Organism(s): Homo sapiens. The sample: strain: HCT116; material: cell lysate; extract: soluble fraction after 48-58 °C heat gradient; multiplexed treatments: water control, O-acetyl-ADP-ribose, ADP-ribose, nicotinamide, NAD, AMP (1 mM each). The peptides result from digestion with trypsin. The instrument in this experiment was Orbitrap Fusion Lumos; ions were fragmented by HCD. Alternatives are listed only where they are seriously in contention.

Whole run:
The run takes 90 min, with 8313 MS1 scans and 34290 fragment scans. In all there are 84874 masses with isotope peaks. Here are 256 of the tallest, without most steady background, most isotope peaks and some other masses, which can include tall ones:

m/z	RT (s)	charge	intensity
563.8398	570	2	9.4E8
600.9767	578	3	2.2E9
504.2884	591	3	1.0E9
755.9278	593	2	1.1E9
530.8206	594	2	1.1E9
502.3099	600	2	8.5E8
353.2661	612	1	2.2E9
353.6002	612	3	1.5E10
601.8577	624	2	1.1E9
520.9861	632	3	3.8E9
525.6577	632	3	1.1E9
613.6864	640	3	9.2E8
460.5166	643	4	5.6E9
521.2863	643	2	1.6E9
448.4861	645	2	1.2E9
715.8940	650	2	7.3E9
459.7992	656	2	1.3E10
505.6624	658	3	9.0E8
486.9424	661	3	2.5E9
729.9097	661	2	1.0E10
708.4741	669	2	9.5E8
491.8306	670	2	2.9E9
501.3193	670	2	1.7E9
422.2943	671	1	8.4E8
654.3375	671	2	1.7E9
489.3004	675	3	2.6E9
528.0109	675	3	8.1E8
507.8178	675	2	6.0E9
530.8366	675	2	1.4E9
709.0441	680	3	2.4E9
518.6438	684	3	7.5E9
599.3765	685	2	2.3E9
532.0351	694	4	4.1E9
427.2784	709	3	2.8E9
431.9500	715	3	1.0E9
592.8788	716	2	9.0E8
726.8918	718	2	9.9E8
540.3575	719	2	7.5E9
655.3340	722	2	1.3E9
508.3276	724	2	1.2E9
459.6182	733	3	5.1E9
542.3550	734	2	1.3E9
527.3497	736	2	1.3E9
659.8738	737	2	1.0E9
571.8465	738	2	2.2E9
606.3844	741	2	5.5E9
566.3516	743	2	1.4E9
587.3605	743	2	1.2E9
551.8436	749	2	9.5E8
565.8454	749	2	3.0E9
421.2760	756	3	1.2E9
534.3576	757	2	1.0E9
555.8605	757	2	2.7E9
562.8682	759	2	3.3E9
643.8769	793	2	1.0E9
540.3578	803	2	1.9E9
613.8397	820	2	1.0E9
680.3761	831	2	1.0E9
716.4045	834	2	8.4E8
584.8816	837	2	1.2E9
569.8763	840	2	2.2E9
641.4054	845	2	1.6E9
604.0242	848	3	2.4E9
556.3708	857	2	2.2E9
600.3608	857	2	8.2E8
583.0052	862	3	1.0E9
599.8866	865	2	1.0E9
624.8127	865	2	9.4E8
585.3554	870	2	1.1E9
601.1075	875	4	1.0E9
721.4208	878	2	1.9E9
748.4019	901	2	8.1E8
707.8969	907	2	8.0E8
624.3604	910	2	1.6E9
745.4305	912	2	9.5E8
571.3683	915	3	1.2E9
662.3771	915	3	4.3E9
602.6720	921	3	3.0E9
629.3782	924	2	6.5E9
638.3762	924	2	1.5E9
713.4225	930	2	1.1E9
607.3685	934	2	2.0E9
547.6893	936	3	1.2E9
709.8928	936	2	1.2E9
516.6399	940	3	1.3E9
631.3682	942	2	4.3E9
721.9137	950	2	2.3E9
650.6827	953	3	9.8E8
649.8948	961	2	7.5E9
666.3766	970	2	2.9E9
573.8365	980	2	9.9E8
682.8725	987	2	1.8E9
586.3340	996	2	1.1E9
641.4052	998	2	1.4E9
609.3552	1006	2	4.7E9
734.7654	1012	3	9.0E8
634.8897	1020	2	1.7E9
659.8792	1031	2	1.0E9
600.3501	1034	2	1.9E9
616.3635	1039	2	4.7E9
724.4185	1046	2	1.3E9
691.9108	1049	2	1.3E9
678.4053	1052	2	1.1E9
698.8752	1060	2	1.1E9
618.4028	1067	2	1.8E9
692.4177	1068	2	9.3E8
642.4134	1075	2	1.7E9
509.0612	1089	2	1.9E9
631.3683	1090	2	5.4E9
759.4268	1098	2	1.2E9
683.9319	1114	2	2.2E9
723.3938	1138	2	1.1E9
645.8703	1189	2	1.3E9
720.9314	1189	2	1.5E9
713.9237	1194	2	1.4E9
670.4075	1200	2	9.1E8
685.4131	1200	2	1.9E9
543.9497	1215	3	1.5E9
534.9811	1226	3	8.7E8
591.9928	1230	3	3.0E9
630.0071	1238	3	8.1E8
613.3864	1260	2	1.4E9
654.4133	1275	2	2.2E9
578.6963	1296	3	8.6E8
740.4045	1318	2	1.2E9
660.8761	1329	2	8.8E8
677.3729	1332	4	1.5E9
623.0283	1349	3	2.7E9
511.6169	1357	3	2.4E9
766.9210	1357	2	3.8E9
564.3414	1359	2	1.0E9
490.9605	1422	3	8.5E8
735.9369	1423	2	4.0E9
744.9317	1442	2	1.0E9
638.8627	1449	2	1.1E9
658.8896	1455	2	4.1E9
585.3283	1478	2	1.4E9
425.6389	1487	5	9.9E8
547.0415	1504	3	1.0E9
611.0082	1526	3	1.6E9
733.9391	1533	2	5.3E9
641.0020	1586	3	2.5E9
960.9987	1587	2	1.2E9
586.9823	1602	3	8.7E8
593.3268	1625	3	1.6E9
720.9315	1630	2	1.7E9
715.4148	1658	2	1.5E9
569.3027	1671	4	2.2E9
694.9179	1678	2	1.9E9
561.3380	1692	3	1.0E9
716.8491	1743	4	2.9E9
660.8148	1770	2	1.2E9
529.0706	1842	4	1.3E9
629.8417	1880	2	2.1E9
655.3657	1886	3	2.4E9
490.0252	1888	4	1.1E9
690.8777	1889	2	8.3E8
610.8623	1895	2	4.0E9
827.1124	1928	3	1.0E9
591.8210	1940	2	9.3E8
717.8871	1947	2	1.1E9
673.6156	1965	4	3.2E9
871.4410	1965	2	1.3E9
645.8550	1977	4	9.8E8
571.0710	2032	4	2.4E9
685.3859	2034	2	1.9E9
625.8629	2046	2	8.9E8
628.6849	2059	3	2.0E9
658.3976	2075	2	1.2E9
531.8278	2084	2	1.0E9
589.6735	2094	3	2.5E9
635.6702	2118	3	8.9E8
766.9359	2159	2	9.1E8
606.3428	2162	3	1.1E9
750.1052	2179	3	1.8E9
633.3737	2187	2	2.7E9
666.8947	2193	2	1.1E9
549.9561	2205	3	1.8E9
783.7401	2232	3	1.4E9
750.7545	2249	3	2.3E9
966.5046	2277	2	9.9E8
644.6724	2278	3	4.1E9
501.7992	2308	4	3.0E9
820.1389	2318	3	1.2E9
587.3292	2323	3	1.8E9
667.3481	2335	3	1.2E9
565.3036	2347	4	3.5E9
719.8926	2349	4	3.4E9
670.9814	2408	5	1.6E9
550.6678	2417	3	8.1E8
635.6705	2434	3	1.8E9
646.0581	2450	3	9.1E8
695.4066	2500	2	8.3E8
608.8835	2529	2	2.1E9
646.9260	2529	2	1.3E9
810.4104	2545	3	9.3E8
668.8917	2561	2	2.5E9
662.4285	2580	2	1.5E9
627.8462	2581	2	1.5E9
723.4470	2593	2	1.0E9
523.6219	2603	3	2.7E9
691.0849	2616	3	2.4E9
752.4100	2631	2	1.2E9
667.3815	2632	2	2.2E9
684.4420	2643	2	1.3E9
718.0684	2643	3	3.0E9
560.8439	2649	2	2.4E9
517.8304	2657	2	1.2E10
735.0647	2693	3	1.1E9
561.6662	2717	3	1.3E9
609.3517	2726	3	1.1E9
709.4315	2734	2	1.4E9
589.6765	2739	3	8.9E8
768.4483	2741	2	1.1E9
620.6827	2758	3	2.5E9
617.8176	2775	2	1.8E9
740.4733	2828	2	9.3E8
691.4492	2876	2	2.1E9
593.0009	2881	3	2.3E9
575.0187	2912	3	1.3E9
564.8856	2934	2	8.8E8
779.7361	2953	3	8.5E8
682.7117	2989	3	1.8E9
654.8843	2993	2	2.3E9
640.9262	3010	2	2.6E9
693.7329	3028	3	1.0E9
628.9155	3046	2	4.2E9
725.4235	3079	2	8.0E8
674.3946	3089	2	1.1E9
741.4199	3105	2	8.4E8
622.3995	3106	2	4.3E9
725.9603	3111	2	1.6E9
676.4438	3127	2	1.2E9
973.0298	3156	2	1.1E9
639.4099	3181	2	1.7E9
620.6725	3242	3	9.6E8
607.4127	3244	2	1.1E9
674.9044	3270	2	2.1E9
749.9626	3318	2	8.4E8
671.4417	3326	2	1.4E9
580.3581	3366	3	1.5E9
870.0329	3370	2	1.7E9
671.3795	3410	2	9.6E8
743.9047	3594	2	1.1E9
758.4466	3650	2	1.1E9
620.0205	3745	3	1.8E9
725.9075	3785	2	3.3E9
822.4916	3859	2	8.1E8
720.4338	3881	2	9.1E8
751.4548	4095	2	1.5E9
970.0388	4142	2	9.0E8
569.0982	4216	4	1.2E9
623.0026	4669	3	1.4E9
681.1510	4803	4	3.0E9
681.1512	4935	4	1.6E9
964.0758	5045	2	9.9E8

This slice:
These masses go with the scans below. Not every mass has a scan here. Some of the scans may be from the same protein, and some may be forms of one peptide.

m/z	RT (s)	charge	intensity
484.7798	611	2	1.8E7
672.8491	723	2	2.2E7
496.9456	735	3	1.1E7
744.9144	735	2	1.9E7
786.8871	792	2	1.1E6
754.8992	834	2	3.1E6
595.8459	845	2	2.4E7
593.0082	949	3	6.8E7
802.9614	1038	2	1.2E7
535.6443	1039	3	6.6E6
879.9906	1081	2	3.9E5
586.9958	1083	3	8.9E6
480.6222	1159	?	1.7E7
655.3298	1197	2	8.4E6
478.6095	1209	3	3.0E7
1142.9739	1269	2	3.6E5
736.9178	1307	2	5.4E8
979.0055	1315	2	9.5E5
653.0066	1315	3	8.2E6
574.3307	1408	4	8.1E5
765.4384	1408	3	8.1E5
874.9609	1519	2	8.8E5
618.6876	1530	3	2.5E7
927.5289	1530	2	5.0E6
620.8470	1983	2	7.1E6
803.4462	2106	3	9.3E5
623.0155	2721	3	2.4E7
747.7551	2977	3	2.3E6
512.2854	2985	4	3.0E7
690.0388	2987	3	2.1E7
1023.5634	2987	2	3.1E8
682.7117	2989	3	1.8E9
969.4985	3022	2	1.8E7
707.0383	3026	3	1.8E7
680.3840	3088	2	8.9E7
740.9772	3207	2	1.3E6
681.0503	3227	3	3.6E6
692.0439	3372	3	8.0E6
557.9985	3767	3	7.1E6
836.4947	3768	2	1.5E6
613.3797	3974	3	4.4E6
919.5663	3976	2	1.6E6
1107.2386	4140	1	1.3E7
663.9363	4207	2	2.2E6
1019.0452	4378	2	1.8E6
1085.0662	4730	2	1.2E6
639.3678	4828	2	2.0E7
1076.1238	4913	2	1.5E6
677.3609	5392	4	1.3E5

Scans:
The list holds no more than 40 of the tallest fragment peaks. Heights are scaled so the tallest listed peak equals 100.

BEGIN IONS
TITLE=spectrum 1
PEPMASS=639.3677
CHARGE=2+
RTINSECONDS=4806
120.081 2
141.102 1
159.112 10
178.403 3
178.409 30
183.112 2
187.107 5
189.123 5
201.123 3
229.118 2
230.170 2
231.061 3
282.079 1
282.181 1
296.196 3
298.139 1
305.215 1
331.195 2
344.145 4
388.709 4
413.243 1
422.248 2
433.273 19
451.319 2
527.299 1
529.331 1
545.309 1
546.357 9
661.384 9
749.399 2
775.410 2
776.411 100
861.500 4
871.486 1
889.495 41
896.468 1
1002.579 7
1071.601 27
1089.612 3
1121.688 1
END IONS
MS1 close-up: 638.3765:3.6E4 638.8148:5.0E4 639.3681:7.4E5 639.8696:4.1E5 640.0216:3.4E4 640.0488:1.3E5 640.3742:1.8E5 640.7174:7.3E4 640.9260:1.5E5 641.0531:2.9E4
Assigned peaks: y2+ +VA (189.123), b1+ +(+304.21)-Q (433.273), b2+ +I (546.357), b3+ +D (661.384), b4+ +D (776.411), b5+ +I (889.495), b6+ +L (1002.579), b7+ +S (1089.612), b2-NH3+ (529.331), b5-H2O+ (871.486), b7-H2O+ (1071.601), a5+ (861.500), int. SV-CO (159.112), int. LS-H2O (183.112), int. SV (187.107), int. LS (201.123), int. ID (229.118), int. DD (231.061), int. IDD (344.145), whole tag (305.215)
Leading candidate: (+304.21)-QIDDILSVA (99%)

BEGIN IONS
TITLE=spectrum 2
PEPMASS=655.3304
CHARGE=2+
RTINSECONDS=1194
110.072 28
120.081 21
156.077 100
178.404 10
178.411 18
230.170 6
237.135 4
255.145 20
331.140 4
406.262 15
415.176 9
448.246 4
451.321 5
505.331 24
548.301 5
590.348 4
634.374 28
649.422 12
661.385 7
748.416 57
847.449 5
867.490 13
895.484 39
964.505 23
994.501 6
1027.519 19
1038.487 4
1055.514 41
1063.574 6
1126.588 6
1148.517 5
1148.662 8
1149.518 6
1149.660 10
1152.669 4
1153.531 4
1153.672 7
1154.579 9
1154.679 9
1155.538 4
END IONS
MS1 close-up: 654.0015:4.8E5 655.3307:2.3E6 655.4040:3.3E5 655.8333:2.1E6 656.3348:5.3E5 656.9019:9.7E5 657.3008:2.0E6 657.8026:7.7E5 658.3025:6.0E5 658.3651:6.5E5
Assigned peaks: y1+ +H (156.077), y2+ +V (255.145), y3+ +C(+57.02) (415.176), b1+ +(+304.21)-T (406.262), b2+ +V (505.331), b3+ +E (634.374), b4+ +N (748.416), b5+ +F (895.484), b6+ +C(+57.02) (1055.514), b7+ +V (1154.579), y2-H2O+ (237.135), b6-NH3+ (1038.487), a5+ (867.490), a6+ (1027.519), a7+ (1126.588), imm. H (110.072), imm. F (120.081)
Leading candidate: (+304.21)-TVENFC(+57.02)VH (99%)

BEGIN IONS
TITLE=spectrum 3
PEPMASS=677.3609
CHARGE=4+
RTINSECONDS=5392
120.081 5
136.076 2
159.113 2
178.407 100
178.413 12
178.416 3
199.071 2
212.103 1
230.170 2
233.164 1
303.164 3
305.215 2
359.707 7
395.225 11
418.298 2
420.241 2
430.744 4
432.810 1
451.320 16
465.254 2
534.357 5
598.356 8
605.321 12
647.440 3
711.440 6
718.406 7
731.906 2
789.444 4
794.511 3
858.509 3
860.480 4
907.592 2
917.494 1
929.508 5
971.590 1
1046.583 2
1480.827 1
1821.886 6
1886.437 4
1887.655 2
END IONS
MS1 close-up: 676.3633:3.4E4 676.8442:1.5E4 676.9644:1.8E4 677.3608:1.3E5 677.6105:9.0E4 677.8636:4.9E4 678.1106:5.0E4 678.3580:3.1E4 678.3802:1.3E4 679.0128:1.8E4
Assigned peaks: y1+ +K(+304.21) (451.320), y2+ +M(+15.99) (598.356), y3+ +L (711.440), y4+ +F (858.509), y5+ +L (971.590), b1+ +(+304.21)-N(+0.98) (420.241), b3+ +GQ (605.321), b4+ +L (718.406), b5+ +A (789.444), b6+ +A (860.480), b8+ +SV (1046.583), y2-CH4SO+ (534.357), y3-CH4SO+ (647.440), y4-CH4SO+ (794.511), y5-CH4SO+ (907.592), b7-H2O+ (929.508), imm. F (120.081), whole tag (305.215)
Leading candidate: (+304.21)-N(+0.98)GQLAASVETAGDSELFLM(+15.99)K(+304.21) (98%)

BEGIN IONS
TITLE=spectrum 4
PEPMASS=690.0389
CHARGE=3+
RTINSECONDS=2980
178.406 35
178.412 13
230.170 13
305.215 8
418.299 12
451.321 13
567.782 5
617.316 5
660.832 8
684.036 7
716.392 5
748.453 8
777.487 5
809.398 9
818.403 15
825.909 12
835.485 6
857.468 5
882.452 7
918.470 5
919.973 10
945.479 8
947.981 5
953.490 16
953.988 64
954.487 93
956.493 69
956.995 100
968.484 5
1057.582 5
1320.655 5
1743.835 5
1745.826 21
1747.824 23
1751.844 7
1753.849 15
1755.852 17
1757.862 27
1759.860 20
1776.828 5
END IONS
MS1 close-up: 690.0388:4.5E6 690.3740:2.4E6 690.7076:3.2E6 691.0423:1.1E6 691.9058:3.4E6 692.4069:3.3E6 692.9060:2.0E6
Assigned peaks: -
Leading candidate: no confident match

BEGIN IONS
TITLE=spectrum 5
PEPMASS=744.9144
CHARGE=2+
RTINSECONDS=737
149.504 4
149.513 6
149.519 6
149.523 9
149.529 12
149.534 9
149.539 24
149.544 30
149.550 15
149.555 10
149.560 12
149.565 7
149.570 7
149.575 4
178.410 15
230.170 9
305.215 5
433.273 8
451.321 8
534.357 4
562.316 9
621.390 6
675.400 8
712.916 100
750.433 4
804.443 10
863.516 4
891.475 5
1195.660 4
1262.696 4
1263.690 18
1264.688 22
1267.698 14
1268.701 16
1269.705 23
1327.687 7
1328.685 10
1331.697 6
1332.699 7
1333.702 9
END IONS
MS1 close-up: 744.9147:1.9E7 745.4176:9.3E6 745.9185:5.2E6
Assigned peaks: y1+ +K(+304.21) (451.321), b1+ +(+304.21)-Q (433.273), b2+ +E (562.316), b3+ +L (675.400), b4+ +E (804.443), b5+ +S (891.475), y2-CH4SO+ (534.357), y3-CH4SO+ (621.390), y4-CH4SO+ (750.433), y5-CH4SO+ (863.516), parent-CH4SO++ (712.916), whole tag (305.215)
Leading candidate: (+304.21)-QELESM(+15.99)K(+304.21) (90%)

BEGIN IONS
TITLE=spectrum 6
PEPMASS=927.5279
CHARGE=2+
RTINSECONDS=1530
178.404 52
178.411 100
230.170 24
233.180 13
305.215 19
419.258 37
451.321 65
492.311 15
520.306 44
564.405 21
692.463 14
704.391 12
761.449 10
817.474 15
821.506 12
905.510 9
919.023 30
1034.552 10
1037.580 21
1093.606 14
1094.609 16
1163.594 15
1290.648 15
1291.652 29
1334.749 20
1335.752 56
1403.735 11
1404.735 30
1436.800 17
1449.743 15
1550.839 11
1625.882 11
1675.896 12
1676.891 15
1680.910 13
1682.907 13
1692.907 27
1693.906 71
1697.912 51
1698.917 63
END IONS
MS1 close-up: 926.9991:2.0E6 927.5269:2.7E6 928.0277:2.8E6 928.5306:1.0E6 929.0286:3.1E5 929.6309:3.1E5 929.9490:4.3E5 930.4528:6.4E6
Assigned peaks: y1+ +K(+304.21) (451.321), y2+ +I (564.405), y3+ +Q (692.463), y4+ +E (821.506), y6+ +SE (1037.580), y9+ +PSI (1334.749), b1+ +(+304.21)-N (419.258), b2+ +T (520.306), b4+ +PS (704.391), b5+ +I (817.474), b9+ (1290.648), b10+ +I (1403.735), a2+ (492.311), parent-NH3++ (919.023), whole tag (305.215)
Leading candidate: (+304.21)-NTPSISEEQIK(+304.21) (99%)

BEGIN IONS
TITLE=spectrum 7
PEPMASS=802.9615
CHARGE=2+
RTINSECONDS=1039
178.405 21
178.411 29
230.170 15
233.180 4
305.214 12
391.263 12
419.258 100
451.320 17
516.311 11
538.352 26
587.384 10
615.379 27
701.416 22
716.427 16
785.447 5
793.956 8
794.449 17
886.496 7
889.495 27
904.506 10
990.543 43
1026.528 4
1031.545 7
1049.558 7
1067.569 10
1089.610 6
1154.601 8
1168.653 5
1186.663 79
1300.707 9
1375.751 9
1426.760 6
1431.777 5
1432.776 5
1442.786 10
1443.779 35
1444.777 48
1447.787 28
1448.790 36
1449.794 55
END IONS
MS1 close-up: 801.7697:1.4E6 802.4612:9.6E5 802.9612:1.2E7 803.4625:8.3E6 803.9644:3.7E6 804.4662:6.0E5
Assigned peaks: y1+ +K(+304.21) (451.320), y2+ +S (538.352), y3+ +Y (701.416), y5+ +ST (889.495), y6+ +T (990.543), y7+ +V (1089.610), y8+ +P (1186.663), b1+ +(+304.21)-N (419.258), b2+ +P (516.311), b3+ +V (615.379), b4+ +T (716.427), b6+ +ST (904.506), b7+ +Y (1067.569), b8+ +S (1154.601), y8-H2O+ (1168.653), b5-H2O+ (785.447), b6-H2O+ (886.496), b7-H2O+ (1049.558), a1+ (391.263), a3+ (587.384), parent-H2O++ (793.956), parent-NH3++ (794.449), whole tag (305.214)
Leading candidate: (+304.21)-NPVTSTYSK(+304.21) (99%)

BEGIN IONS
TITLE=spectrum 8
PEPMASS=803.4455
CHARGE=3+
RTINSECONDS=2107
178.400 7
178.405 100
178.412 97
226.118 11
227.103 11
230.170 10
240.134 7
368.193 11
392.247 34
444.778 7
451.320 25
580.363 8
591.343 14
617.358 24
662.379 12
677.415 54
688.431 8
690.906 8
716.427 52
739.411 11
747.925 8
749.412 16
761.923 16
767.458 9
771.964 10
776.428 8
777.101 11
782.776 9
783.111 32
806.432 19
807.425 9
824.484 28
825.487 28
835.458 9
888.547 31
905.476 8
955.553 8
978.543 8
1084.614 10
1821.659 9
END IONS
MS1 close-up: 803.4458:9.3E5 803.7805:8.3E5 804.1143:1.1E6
Assigned peaks: -
Leading candidate: unidentified

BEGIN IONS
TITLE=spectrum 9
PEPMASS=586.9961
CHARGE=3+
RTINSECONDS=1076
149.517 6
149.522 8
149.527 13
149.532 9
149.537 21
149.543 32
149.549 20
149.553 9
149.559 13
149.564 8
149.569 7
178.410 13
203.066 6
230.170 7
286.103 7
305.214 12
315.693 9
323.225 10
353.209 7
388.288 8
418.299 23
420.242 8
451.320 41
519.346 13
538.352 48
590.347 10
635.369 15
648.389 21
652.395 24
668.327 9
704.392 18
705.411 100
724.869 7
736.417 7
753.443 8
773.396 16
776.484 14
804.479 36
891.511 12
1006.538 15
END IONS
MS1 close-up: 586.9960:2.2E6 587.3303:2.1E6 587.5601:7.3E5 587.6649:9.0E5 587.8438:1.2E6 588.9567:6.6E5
Assigned peaks: y1+ +K(+304.21) (451.320), y2+ +S (538.352), y3+ +N (652.395), y4+ +T (753.443), b1+ +(+304.21)-I (418.299), b2+ +T (519.346), b3+ +E (648.389), b4+ +G (705.411), b5+ +V (804.479), b6+ +S (891.511), b7+ +D (1006.538), y3-NH3+ (635.369), y4-NH3+ (736.417), a5+ (776.484), int. SD (203.066), whole tag (305.214)
Leading candidate: (+304.21)-ITEGVSDTNSK(+304.21) (99%)

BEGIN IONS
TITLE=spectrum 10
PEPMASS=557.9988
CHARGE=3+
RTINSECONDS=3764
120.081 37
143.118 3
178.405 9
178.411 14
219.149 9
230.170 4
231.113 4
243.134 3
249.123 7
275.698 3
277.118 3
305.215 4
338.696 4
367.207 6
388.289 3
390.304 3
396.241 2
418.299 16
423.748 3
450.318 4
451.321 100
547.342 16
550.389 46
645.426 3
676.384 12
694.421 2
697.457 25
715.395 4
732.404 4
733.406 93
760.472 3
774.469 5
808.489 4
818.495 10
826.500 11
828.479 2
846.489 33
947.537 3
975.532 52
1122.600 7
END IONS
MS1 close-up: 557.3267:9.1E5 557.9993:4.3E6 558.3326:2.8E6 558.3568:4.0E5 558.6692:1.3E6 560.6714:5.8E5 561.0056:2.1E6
Assigned peaks: y1+ +K(+304.21) (451.321), y2+ +V (550.389), y2++ (275.698), y3+ +F (697.457), y4+ +E (826.500), b1+ +(+304.21)-I (418.299), b2+ +E (547.342), b3+ +E (676.384), b4+ +G (733.406), b5+ +I (846.489), b6+ +E (975.532), b7+ +F (1122.600), y4-H2O+ (808.489), b4-H2O+ (715.395), b5-H2O+ (828.479), a1+ (390.304), a5+ (818.495), a6+ (947.537), int. IE (243.134), int. EF-CO (249.123), int. EF (277.118), imm. F (120.081), whole tag (305.215)
Leading candidate: (+304.21)-IEEGIEFVK(+304.21) (99%)

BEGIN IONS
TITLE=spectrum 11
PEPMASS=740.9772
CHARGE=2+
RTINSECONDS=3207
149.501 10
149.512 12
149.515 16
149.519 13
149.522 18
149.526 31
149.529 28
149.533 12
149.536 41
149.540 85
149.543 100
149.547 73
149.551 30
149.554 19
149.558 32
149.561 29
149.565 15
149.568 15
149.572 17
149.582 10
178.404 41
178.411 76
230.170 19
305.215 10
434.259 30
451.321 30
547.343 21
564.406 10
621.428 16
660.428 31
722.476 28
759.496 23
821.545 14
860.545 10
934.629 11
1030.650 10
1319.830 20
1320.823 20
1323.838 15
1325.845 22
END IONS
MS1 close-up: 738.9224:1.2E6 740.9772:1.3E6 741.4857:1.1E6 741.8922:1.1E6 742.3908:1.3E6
Assigned peaks: y1+ +K(+304.21) (451.321), y2+ +I (564.406), y3+ +G (621.428), y4+ +T (722.476), y5+ +V (821.545), y6+ +L (934.629), b1+ +(+304.21)-E (434.259), b2+ +I (547.343), b3+ +L (660.428), b4+ +V (759.496), b5+ +T (860.545), b7+ +GI (1030.650), whole tag (305.215)
Leading candidate: (+304.21)-EILVTGIK(+304.21) (90%)

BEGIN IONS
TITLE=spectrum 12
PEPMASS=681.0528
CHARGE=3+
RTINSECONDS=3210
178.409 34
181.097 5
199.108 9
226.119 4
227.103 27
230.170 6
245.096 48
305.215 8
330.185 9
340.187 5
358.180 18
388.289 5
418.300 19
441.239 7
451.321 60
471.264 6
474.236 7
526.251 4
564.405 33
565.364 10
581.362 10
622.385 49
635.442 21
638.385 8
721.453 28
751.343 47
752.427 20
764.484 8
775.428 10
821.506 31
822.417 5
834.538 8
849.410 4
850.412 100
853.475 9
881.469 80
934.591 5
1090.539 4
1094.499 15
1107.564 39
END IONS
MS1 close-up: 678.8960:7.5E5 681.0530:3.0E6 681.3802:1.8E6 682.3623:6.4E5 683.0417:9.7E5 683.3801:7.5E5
Assigned peaks: y1+ +K(+304.21) (451.321), y2+ +L (564.405), y3+ +A (635.442), y4+ +E (764.484), y5+ +G (821.506), y6+ +I (934.591), b1+ +(+304.21)-I (418.300), b2+ +Y (581.362), b3+ +G (638.385), b4+ +N (752.427), b5+ +E (881.469), b7+ +PE (1107.564), b7-NH3+ (1090.539), a5+ (853.475), int. EP-CO (199.108), int. EP (227.103), int. PEI (340.187), int. PEIGE (526.251), whole tag (305.215)
Leading candidate: (+304.21)-IYGNEPEIGEALK(+304.21) (99%)

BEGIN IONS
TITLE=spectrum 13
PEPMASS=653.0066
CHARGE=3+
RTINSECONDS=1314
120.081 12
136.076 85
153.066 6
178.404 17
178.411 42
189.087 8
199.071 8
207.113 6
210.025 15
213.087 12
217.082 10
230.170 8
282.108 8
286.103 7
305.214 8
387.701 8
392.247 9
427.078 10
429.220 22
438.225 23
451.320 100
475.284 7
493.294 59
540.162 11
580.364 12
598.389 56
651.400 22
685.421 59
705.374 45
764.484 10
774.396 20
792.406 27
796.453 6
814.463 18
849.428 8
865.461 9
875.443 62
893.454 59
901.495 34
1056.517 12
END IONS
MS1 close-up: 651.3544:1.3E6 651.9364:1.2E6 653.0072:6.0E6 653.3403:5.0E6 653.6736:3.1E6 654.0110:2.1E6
Assigned peaks: y1+ +K(+304.21) (451.320), y2+ +F (598.389), y3+ +S (685.421), y4+ +E (814.463), y5+ +S (901.495), b1+ +(+304.21)-S (392.247), b2+ +T (493.294), b4+ +PD (705.374), b5+ +S (792.406), b6+ +T (893.454), b7+ +Y (1056.517), y4-H2O+ (796.453), b2-H2O+ (475.284), b5-H2O+ (774.396), b6-H2O+ (875.443), a6+ (865.461), int. ST (189.087), int. SE-H2O (199.071), int. PD (213.087), int. SE (217.082), imm. F (120.081), imm. Y (136.076), whole tag (305.214)
Leading candidate: (+304.21)-STPDSTYSESFK(+304.21) (99%)

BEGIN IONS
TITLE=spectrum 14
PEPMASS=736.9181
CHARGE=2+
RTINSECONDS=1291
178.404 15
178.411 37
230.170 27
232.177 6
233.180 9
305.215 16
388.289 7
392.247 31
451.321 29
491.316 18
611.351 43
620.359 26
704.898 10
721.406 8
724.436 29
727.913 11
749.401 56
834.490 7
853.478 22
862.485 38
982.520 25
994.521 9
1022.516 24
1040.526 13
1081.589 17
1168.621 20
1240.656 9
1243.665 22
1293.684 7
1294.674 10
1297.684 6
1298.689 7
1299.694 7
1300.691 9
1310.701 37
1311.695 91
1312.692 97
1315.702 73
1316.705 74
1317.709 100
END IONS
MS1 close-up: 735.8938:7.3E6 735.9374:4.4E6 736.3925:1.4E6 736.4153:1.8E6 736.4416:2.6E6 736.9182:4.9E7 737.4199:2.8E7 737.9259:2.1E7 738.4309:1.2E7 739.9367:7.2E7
Assigned peaks: y1+ +K(+304.21) (451.321), b6+ (1022.516), a6+ (994.521), parent-H2O++ (727.913), whole tag (305.215)
Leading candidate: (+304.21)-QELESMK(+304.21) (40%)

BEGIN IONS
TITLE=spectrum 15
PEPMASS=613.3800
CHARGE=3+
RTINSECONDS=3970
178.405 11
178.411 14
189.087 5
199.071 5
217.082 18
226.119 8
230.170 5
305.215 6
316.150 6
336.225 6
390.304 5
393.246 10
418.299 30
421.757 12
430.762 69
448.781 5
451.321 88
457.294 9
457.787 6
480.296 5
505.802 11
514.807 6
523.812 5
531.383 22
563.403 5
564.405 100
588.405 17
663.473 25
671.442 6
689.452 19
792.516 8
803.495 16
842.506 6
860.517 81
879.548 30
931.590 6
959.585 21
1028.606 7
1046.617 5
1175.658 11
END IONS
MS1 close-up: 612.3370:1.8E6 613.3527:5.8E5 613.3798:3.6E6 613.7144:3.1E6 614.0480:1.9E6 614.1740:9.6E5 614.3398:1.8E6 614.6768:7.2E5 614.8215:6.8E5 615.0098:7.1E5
Assigned peaks: y1+ +K(+304.21) (451.321), y2+ +I (564.405), y3+ +V (663.473), y4+ +E (792.516), y5+ +S (879.548), b1+ +(+304.21)-I (418.299), b2+ +L (531.383), b3+ +G (588.405), b4+ +T (689.452), b5+ +N (803.495), b6+ +G (860.517), b7+ +V (959.585), b8+ +S (1046.617), b9+ +E (1175.658), b4-H2O+ (671.442), b6-H2O+ (842.506), b8-H2O+ (1028.606), a1+ (390.304), a7+ (931.590), int. SE-CO (189.087), int. SE-H2O (199.071), int. SE (217.082), int. VSE (316.150), whole tag (305.215)
Leading candidate: (+304.21)-ILGTNGVSEVIK(+304.21) (99%)

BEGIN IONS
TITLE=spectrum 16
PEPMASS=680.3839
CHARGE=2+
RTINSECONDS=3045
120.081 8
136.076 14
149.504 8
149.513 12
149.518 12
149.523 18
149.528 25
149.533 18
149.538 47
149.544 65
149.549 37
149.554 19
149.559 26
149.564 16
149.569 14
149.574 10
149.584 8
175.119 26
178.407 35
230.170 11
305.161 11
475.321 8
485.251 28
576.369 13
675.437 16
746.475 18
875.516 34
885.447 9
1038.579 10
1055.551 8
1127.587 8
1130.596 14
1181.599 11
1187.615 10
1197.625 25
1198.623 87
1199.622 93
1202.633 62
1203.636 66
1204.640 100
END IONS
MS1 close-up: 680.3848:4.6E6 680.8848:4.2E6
Assigned peaks: y1+ +R (175.119), y3+ +YF (485.251), y7+ (885.447), b2+ +(+304.21)-GL (475.321), b3+ +T (576.369), b4+ +V (675.437), b5+ +A (746.475), b6+ +E (875.516), b7+ +Y (1038.579), y2-NH3+ (305.161), imm. F (120.081), imm. Y (136.076)
Leading candidate: (+304.21)-GLTVAEYFR (99%)

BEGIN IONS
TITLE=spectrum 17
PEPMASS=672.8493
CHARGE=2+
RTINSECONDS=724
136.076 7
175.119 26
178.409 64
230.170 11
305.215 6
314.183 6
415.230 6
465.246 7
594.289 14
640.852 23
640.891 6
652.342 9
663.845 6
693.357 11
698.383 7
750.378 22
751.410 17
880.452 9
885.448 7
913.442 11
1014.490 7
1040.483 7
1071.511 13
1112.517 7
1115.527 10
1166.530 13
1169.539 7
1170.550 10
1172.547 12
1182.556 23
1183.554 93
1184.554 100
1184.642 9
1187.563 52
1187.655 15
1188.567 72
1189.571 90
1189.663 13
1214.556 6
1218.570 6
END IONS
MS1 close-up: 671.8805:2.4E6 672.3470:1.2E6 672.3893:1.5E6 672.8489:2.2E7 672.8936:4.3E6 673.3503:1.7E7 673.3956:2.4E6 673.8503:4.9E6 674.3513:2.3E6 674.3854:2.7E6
Assigned peaks: y1+ +R (175.119), y6+ (652.342), y7+ +V (751.410), y8+ +E (880.452), b1+ +(+304.21)-C(+57.02) (465.246), b2+ +E (594.289), b3+ +V (693.357), b4+ +G (750.378), b5+ +Y (913.442), b6+ +T (1014.490), b7+ +G (1071.511), y3-NH3+ (314.183), y4-NH3+ (415.230), a5+ (885.448), parent-H2O++ (663.845), imm. Y (136.076), whole tag (305.215)
Leading candidate: (+304.21)-C(+57.02)EVGYTGVR (99%)

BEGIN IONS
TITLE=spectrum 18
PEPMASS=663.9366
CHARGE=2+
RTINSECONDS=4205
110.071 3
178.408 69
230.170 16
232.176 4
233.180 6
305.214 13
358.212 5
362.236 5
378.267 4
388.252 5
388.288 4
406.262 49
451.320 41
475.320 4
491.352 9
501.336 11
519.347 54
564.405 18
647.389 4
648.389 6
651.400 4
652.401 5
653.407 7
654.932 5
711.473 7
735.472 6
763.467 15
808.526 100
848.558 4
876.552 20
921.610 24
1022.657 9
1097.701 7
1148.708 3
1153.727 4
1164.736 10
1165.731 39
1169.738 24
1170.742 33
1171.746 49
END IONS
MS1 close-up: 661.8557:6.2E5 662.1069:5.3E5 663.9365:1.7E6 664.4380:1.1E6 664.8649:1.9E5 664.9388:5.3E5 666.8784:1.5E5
Assigned peaks: -
Leading candidate: no peptide assigned

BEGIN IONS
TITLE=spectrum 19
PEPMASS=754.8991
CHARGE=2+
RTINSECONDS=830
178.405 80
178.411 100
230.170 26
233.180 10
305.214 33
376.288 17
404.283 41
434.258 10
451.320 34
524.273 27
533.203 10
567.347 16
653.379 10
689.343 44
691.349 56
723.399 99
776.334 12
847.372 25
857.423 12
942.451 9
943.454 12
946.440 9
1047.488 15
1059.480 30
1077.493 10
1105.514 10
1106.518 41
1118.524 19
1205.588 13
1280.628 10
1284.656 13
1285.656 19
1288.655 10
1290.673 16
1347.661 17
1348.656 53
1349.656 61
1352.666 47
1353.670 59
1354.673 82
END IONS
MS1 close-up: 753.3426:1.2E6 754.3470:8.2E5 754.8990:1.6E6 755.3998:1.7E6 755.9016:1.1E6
Assigned peaks: y1+ +K(+304.21) (451.320), y3+ +SD (653.379), y5+ +C(+57.02)E (942.451), y6+ +Y (1105.514), b1+ +(+304.21)-V (404.283), b2+ +Y (567.347), b5+ +C(+57.02)ES (943.454), a1+ (376.288), whole tag (305.214)
Leading candidate: (+304.21)-VYC(+57.02)ESDK(+304.21) (90%)

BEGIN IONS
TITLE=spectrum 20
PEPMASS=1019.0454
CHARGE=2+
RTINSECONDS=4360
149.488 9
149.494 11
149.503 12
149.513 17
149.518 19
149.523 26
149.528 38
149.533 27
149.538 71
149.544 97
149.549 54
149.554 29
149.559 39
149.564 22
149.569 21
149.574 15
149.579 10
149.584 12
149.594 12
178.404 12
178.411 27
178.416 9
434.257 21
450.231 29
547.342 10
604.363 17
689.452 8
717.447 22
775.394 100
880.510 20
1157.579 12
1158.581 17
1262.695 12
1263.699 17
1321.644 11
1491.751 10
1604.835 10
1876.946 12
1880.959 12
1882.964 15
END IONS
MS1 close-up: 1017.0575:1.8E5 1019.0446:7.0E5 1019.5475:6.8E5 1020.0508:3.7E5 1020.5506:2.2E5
Assigned peaks: y4+ (450.231), y7+ +PLD (775.394), y11+ (1157.579), b1+ +(+304.21)-E (434.257), b2+ +L (547.342), b3+ +G (604.363), b4+ +I (717.447), b5+ +Y (880.510), b9+ (1262.695), a4+ (689.452), b9+ iso1 (1263.699)
Leading candidate: (+304.21)-ELGIYPAVDPLDSTSR (90%)

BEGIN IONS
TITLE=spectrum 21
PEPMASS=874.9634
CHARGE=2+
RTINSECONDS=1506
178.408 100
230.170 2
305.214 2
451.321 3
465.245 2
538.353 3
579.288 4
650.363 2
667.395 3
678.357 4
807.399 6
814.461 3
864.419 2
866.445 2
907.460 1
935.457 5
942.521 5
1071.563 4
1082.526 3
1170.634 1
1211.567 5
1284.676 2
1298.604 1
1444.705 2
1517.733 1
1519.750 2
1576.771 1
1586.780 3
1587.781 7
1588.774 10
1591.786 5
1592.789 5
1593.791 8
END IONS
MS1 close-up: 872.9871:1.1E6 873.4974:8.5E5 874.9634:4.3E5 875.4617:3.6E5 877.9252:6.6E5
Assigned peaks: y1+ +K(+304.21) (451.321), y4+ +TDF (814.461), y6+ +GA (942.521), y8+ +LD (1170.634), b2+ +(+304.21)-NC(+57.02) (579.288), b4+ +LD (807.399), b5+ +G (864.419), b6+ +A (935.457), b9+ +TDF (1298.604), a6+ (907.460), parent-NH3++ (866.445), whole tag (305.214)
Leading candidate: (+304.21)-NC(+57.02)LDGATDFK(+304.21) (90%); or (+304.21)-C(+57.02)NLDGATDFK(+304.21) (5%)
The order of two neighbouring residues is in doubt.

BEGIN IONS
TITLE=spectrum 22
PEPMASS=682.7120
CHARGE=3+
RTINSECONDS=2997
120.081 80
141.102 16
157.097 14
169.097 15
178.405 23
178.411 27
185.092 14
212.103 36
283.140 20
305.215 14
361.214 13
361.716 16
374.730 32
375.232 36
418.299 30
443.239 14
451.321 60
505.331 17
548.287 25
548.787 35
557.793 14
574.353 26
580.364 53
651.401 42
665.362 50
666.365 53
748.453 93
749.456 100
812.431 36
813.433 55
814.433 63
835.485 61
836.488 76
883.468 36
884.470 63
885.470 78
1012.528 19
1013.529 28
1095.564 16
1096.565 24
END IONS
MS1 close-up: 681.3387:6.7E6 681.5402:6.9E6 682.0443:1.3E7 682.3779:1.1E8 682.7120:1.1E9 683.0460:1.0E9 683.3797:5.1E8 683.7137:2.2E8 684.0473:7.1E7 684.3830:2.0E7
Assigned peaks: y1+ +K(+304.21) (451.321), y2+ +E (580.364), y3+ +A (651.401), y4+ +P (748.453), y4++ (374.730), y5+ +S (835.485), b1+ +(+304.21)-L (418.299), b2+ +S (505.331), b3+ +C(+57.02) (665.362), b4+ +F (812.431), b5+ +A (883.468), imm. F (120.081), whole tag (305.215)
Leading candidate: (+304.21)-LSC(+57.02)FAQTVSPAEK(+304.21) (99%)

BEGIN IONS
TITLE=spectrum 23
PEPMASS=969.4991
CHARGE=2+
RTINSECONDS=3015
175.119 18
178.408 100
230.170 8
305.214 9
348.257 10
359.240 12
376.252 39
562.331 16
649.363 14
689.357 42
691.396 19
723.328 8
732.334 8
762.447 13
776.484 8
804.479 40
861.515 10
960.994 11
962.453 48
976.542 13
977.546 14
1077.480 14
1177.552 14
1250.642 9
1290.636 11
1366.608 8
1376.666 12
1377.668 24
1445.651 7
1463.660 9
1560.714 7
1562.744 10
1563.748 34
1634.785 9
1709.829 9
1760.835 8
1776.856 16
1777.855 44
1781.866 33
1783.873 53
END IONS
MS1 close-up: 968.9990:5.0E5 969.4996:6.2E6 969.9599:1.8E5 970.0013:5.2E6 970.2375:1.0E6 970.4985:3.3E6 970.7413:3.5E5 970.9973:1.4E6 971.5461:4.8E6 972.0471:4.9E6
Assigned peaks: y1+ +R (175.119), y3+ +AI (359.240), y6+ +NSE (689.357), y9+ +SAD (962.453), y10+ +D (1077.480), y13+ +SLV (1376.666), y14+ +W (1562.744), b1+ +(+304.21)-A (376.252), b2+ +W (562.331), b3+ +S (649.363), b4+ +L (762.447), b5+ +V (861.515), b6+ +D (976.542), a1+ (348.257), whole tag (305.214), b6+ iso1 (977.546)
Leading candidate: (+304.21)-AWSLVDSADNSEAIR (99%)

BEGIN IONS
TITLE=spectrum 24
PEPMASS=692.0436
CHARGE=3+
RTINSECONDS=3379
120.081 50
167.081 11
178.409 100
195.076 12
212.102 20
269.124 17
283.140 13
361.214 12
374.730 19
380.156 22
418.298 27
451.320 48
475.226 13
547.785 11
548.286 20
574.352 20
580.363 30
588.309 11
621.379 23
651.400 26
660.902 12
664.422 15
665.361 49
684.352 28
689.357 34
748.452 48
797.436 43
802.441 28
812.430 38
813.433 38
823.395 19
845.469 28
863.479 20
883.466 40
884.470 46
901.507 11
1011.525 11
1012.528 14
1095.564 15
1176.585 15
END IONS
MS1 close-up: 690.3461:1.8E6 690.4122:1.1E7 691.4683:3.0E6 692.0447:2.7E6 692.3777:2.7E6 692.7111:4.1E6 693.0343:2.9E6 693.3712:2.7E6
Compared with scan 22, this peptide measures about 27.99 Da heavier. Shared peaks include that scan's b3+, b4+, b5+, y1+, y2+, y3+, y4+ and y4++. Moved by the same mass: scan 22's y5+ to 863.479.
Assigned peaks: y1+ +K(+304.21) (451.320), y2+ +E (580.363), y3+ +A (651.400), y4+ +P (748.452), y4++ (374.730), y5+ +S(+27.99) (863.479), b1+ +(+304.21)-L (418.298), b3+ +SC(+57.02) (665.361), b4+ +F (812.430), b5+ +A (883.466), b6+ +Q (1011.525), y5-H2O+ (845.469), imm. F (120.081), b4+ iso1 (813.433), b6+ iso1 (1012.528)
Leading candidate: (+304.21)-LSC(+57.02)FAQTVS(+27.99)PAEK(+304.21) (90%)

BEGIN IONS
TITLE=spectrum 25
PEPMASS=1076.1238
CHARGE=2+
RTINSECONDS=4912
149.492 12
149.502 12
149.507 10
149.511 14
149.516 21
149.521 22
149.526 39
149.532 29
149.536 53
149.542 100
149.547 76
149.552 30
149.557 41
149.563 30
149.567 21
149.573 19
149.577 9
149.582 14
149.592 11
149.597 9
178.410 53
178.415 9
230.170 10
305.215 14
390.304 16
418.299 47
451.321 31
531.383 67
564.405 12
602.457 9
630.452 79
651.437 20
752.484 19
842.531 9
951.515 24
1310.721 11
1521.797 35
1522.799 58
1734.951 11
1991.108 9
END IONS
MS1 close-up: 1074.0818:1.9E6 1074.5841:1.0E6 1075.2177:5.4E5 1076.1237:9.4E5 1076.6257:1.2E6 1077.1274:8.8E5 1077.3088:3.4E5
Assigned peaks: y1+ +K(+304.21) (451.321), y2+ +L (564.405), y3+ +S (651.437), y4+ +T (752.484), y11+ (1521.797), b1+ +(+304.21)-I (418.299), b2+ +L (531.383), b3+ +V (630.452), b5+ +PD (842.531), a1+ (390.304), a3+ (602.457), whole tag (305.215), y11+ iso1 (1522.799)
Leading candidate: (+304.21)-ILVPDAEEEVTSLK(+304.21) (99%)

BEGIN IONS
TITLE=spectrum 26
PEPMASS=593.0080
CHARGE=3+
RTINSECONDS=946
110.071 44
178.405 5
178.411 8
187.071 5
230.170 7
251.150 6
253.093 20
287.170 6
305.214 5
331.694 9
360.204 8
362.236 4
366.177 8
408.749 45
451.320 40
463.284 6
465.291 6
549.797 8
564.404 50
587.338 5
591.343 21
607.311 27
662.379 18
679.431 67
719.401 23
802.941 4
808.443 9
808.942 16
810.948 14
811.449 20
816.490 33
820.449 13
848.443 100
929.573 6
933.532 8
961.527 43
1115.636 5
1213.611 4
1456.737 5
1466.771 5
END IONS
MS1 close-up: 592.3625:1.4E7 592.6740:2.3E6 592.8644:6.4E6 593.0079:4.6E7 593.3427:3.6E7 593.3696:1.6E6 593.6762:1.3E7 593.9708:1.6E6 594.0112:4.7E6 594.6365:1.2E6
Assigned peaks: y1+ +K(+304.21) (451.320), y2+ +L (564.404), y3+ +D (679.431), y4+ +H (816.490), y4++ (408.749), y5+ +I (929.573), y5++ (465.291), y7+ +GE (1115.636), b1+ +(+304.21)-G (362.236), b2+ +T (463.284), b3+ +Q (591.343), b4+ +A (662.379), b5+ +G (719.401), b6+ +E (848.443), b7+ +I (961.527), b8++ +H (549.797), b9+ +D (1213.611), b9++ (607.311), a6+ (820.449), a7+ (933.532), parent-NH3+++ (587.338), int. GE (187.071), int. IH (251.150), int. HD (253.093), int. IHD (366.177), imm. H (110.071), whole tag (305.214)
Leading candidate: (+304.21)-GTQAGEIHDLK(+304.21) (99%)

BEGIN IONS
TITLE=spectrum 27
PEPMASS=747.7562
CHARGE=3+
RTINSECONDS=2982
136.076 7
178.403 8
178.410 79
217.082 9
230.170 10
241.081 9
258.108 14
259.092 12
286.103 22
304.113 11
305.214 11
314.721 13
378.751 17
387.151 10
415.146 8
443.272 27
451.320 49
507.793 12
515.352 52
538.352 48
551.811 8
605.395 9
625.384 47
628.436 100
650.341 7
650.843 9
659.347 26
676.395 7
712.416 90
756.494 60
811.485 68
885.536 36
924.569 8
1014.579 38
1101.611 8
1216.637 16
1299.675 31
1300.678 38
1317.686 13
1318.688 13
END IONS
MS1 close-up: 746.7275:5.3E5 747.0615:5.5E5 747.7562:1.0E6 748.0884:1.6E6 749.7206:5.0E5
Assigned peaks: y1+ +K(+304.21) (451.320), y2+ +S (538.352), y3+ +S (625.384), y4+ +S (712.416), y5+ +V (811.485), y6+ +I (924.569), b2+ +(+304.21)-PL (515.352), b3+ +I (628.436), b4+ +Q (756.494), b5+ +E (885.536), b6+ +E (1014.579), b7+ +S (1101.611), b8+ +D (1216.637), b9+ +T (1317.686), b9-H2O+ (1299.675), int. ES (217.082), int. EE-H2O (241.081), int. QE (258.108), int. EE (259.092), int. SDT-H2O (286.103), int. SDT (304.113), int. QEE (387.151), whole tag (305.214), b9-H2O+ iso1 (1300.678), b9+ iso1 (1318.688)
Leading candidate: (+304.21)-PLIQEESDTIVSSSK(+304.21) (99%)

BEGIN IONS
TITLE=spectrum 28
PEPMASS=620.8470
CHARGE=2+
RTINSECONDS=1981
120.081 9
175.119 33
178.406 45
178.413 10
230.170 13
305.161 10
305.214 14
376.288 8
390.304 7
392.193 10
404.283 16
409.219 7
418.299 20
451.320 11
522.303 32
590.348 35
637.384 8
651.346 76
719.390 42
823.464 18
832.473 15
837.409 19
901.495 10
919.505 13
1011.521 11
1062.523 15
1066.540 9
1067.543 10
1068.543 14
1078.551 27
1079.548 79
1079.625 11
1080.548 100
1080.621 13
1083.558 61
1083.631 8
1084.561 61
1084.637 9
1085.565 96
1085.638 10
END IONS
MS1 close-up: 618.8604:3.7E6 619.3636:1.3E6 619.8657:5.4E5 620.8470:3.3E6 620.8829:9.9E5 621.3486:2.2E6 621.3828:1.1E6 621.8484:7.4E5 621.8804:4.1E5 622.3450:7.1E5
Assigned peaks: y1+ +R (175.119), y3+ +SF (409.219), y4+ +I (522.303), y5+ +E (651.346), y7+ +AD (837.409), b1+ +(+304.21)-V (404.283), b3+ +AD (590.348), b4+ +E (719.390), b5+ +I (832.473), b6+ +S (919.505), y2-NH3+ (305.161), y3-NH3+ (392.193), b6-H2O+ (901.495), a1+ (376.288), imm. F (120.081), whole tag (305.214)
Leading candidate: (+304.21)-VADEISFR (99%)

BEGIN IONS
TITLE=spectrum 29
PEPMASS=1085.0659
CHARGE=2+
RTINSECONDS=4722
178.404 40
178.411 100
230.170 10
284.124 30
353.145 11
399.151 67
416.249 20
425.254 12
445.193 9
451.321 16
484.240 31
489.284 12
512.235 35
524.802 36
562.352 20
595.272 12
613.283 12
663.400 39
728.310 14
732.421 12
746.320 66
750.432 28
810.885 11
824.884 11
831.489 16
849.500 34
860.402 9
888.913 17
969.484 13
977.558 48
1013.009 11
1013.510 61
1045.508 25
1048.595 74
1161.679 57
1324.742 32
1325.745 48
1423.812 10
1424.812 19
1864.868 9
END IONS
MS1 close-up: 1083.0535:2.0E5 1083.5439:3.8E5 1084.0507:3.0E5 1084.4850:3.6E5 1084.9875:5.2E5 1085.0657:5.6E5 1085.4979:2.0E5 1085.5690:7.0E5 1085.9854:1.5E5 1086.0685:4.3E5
Assigned peaks: y7+ (746.320), b3+ +(+304.21)-GSI (562.352), b4+ +T (663.400), b5+ +S (750.432), b6+ +V (849.500), b7+ +Q (977.558), b8+ +A (1048.595), b9+ +I (1161.679), b10+ +Y (1324.742), b11+ +V (1423.812), y4-H2O+ (445.193), y7-H2O+ (728.310), b5-H2O+ (732.421), b6-H2O+ (831.489), int. PAD (284.124), int. PADD (399.151), int. PADDL (512.235), int. PADDLT (613.283), b10+ iso1 (1325.745)
Leading candidate: (+304.21)-GSITSVQAIYVPADDLTD (99%)

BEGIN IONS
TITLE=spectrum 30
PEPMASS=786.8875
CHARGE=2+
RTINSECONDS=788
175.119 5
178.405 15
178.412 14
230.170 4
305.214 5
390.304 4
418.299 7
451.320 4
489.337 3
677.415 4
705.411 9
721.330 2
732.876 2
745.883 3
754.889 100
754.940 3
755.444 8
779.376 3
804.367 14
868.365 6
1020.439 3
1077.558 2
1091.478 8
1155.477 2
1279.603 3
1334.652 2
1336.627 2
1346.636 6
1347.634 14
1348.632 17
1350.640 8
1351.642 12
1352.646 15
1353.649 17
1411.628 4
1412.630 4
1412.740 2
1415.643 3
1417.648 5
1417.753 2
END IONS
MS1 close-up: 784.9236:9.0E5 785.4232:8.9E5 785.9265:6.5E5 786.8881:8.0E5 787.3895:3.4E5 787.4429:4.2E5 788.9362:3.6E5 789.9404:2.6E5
Assigned peaks: y1+ +R (175.119), y6+ (721.330), y7+ +M(+15.99) (868.365), y10+ +ATD (1155.477), b1+ +(+304.21)-L (418.299), b2+ +A (489.337), b4+ +TD (705.411), y7-CH4SO+ (804.367), y9-CH4SO+ (1020.439), y10-CH4SO+ (1091.478), b8-CH4SO+ (1077.558), b10-CH4SO+ (1334.652), a1+ (390.304), a4+ (677.415), parent-CH4SO++ (754.889), whole tag (305.214)
Leading candidate: (+304.21)-LATDM(+15.99)GTMQER (75%); or (+304.21)-LATDMGTM(+15.99)QER (5%)
Same sequence; the site is what is uncertain.

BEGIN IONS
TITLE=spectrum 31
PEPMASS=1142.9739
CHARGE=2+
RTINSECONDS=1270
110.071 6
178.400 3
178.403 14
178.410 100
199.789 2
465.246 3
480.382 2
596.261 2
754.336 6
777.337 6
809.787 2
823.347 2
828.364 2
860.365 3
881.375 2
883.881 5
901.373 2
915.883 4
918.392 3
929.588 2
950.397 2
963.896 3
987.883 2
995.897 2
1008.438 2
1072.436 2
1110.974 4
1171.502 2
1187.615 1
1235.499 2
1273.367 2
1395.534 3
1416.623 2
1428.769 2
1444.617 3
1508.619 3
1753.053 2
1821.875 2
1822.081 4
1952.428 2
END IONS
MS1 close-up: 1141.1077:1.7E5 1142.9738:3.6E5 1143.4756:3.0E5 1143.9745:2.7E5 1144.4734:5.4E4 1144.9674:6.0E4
Assigned peaks: y6+ (777.337), b1+ +(+304.21)-C(+57.02) (465.246), b4+ +SSD (754.336), b5+ +M(+15.99) (901.373), b7+ +NG (1072.436), b8+ +Y (1235.499), b9+ +C(+57.02) (1395.534), b10+ +L (1508.619), b11++ +H (823.347), b13++ +GQ (915.883), b14++ +C(+57.02) (995.897), b7-CH4SO+ (1008.438), b8-CH4SO+ (1171.502), b10-CH4SO+ (1444.617), parent-CH4SO++ (1110.974), imm. H (110.071)
Leading candidate: (+304.21)-C(+57.02)SSDM(+15.99)NGYC(+57.02)LHGQC(+57.02)IY (99%)

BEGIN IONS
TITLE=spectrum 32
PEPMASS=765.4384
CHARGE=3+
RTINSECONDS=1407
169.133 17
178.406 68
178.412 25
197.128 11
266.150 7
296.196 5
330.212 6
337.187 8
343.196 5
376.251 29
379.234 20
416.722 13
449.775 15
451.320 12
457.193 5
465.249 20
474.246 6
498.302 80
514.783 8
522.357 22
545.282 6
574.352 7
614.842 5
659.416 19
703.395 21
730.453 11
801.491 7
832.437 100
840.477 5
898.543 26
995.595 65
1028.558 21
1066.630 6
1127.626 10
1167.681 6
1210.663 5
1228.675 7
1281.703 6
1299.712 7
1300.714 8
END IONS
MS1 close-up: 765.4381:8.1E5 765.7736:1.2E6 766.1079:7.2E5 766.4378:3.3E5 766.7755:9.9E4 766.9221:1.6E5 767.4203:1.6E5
Assigned peaks: y1+ +K(+304.21) (451.320), y2+ +A (522.357), y3+ +H (659.416), y3++ (330.212), y4+ +A (730.453), y5+ +A (801.491), y6+ +P (898.543), y6++ (449.775), y7+ +P (995.595), y7++ (498.302), y8+ +A (1066.630), y9+ +T (1167.681), b1+ +(+304.21)-A (376.251), b3+ +PT (574.352), b4+ +E (703.395), b5+ +E (832.437), b7+ +PV (1028.558), b8+ +V (1127.626), b9+ +T (1228.675), b10+ +A (1299.712), b9-H2O+ (1210.663), b10-H2O+ (1281.703), int. PV-CO (169.133), int. PV (197.128), int. APP (266.150), int. PVV (296.196), int. APPA (337.187), int. PTEE (457.193), int. PPAAH (474.246), int. PPAAHA (545.282), b10+ iso1 (1300.714)
Leading candidate: (+304.21)-APTEEPVVTAPPAAHAK(+304.21) (99%)

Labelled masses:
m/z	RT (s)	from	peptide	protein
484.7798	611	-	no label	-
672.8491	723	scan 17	(+304.21)-C(+57.02)EVGYTGVR	EREG
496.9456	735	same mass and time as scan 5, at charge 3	(+304.21)-QELESM(+15.99)K(+304.21)	ERC1
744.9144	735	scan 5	(+304.21)-QELESM(+15.99)K(+304.21)	ERC1
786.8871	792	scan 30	(+304.21)-LATDM(+15.99)GTMQER (uncertain)	ATP5F1B, if the peptide is right
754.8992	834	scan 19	(+304.21)-VYC(+57.02)ESDK(+304.21)	BPTF
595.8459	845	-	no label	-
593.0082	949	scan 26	(+304.21)-GTQAGEIHDLK(+304.21)	ERC1
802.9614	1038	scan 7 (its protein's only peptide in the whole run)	(+304.21)-NPVTSTYSK(+304.21)	PRKAA1 (rests on one peptide)
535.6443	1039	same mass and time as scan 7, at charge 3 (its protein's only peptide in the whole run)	(+304.21)-NPVTSTYSK(+304.21)	PRKAA1 (rests on one peptide)
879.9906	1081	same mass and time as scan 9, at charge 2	(+304.21)-ITEGVSDTNSK(+304.21)	UEVLD
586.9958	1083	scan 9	(+304.21)-ITEGVSDTNSK(+304.21)	UEVLD
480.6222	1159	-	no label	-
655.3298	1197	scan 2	(+304.21)-TVENFC(+57.02)VH	PPWD1
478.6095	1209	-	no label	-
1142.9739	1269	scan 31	(+304.21)-C(+57.02)SSDM(+15.99)NGYC(+57.02)LHGQC(+57.02)IY	EREG
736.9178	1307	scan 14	(+304.21)-QELESMK(+304.21) (only a guess)	ERC1, if the peptide is right
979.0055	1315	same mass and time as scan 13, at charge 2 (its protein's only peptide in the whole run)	(+304.21)-STPDSTYSESFK(+304.21)	GRHL2 (rests on one peptide)
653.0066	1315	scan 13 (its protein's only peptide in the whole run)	(+304.21)-STPDSTYSESFK(+304.21)	GRHL2 (rests on one peptide)
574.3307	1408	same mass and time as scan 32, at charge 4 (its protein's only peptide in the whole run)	(+304.21)-APTEEPVVTAPPAAHAK(+304.21)	AMOTL2 (rests on one peptide)
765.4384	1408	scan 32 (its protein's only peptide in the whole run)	(+304.21)-APTEEPVVTAPPAAHAK(+304.21)	AMOTL2 (rests on one peptide)
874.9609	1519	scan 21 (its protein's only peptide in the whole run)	(+304.21)-NC(+57.02)LDGATDFK(+304.21)	NSMAF (rests on one peptide)
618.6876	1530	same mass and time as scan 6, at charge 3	(+304.21)-NTPSISEEQIK(+304.21)	PHAX
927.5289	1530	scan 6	(+304.21)-NTPSISEEQIK(+304.21)	PHAX
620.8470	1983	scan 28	(+304.21)-VADEISFR	PHAX
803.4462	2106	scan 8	no label	-
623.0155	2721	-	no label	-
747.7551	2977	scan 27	(+304.21)-PLIQEESDTIVSSSK(+304.21)	BPTF
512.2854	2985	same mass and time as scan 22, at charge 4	(+304.21)-LSC(+57.02)FAQTVSPAEK(+304.21)	FSCN1
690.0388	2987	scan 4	no label	-
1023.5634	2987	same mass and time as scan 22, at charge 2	(+304.21)-LSC(+57.02)FAQTVSPAEK(+304.21)	FSCN1
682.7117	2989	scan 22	(+304.21)-LSC(+57.02)FAQTVSPAEK(+304.21)	FSCN1
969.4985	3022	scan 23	(+304.21)-AWSLVDSADNSEAIR	AFTPH
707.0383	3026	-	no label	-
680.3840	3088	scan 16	(+304.21)-GLTVAEYFR	ATP5F1B
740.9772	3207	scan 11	(+304.21)-EILVTGIK(+304.21)	ATP5F1B
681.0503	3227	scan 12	(+304.21)-IYGNEPEIGEALK(+304.21)	AKR1A1
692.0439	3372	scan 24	(+304.21)-LSC(+57.02)FAQTVS(+27.99)PAEK(+304.21)	FSCN1
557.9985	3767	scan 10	(+304.21)-IEEGIEFVK(+304.21)	PPWD1
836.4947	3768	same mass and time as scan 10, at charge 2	(+304.21)-IEEGIEFVK(+304.21)	PPWD1
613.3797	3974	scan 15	(+304.21)-ILGTNGVSEVIK(+304.21)	UEVLD
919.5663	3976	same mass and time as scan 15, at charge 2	(+304.21)-ILGTNGVSEVIK(+304.21)	UEVLD
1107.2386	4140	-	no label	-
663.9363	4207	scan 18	no label	-
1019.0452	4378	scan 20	(+304.21)-ELGIYPAVDPLDSTSR	ATP5F1B
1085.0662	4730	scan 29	(+304.21)-GSITSVQAIYVPADDLTD	ATP5F1B
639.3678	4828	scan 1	(+304.21)-QIDDILSVA	AKR1A1
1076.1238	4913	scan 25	(+304.21)-ILVPDAEEEVTSLK(+304.21)	AFTPH
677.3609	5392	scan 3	(+304.21)-N(+0.98)GQLAASVETAGDSELFLM(+15.99)K(+304.21)	FSCN1

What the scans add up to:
- Scans 1 and 12: 2 peptides of Aldo-keto reductase family 1 member A1 (AKR1A1, P14550). These scans cover residues 49-61 and 168-176 of its 325 residues.
- Scans 2 and 10: 2 peptides of Peptidylprolyl isomerase domain and WD repeat-containing protein 1 (PPWD1, Q96BP3). These scans cover residues 119-127 and 515-522 of its 646 residues.
- Scans 3, 22 and 24: 2 peptides of Fascin (FSCN1, Q16658). These scans cover residues 119-131 and 360-379 of its 493 residues.
- Scans 5 and 26: 2 peptides of ELKS/Rab6-interacting/CAST family member 1 (ERC1, Q8IUD2). These scans cover residues 553-563 and 886-892 of its 1116 residues. Scan 14 may belong here too.
- Scans 6 and 28: 2 peptides of Phosphorylated adapter RNA export protein (PHAX, Q9H814). These scans cover residues 230-237 and 295-305 of its 394 residues.
- Scans 9 and 15: 2 peptides of Ubiquitin-conjugating enzyme E2 variant 3 (UEVLD, Q8IX04). These scans cover residues 162-172 and 432-443 of its 471 residues.
- Scans 11, 16, 20 and 29: 4 peptides of ATP synthase F(1) complex subunit beta, mitochondrial (ATP5F1B, P06576). These scans cover residues 181-188, 286-294, 352-369 and 391-406 of its 529 residues. Scan 30 may belong here too.
- Scans 17 and 31: 2 peptides of Proepiregulin (EREG, O14944). These scans cover residues 68-83 and 94-102 of its 169 residues.
- Scans 19 and 27: 2 peptides of Nucleosome-remodeling factor subunit BPTF (BPTF, Q12830). These scans cover residues 332-338 and 1362-1376 of its 3046 residues.
- Scans 23 and 25: 2 peptides of Aftiphilin (AFTPH, Q6ULP2). These scans cover residues 334-348 and 663-676 of its 936 residues.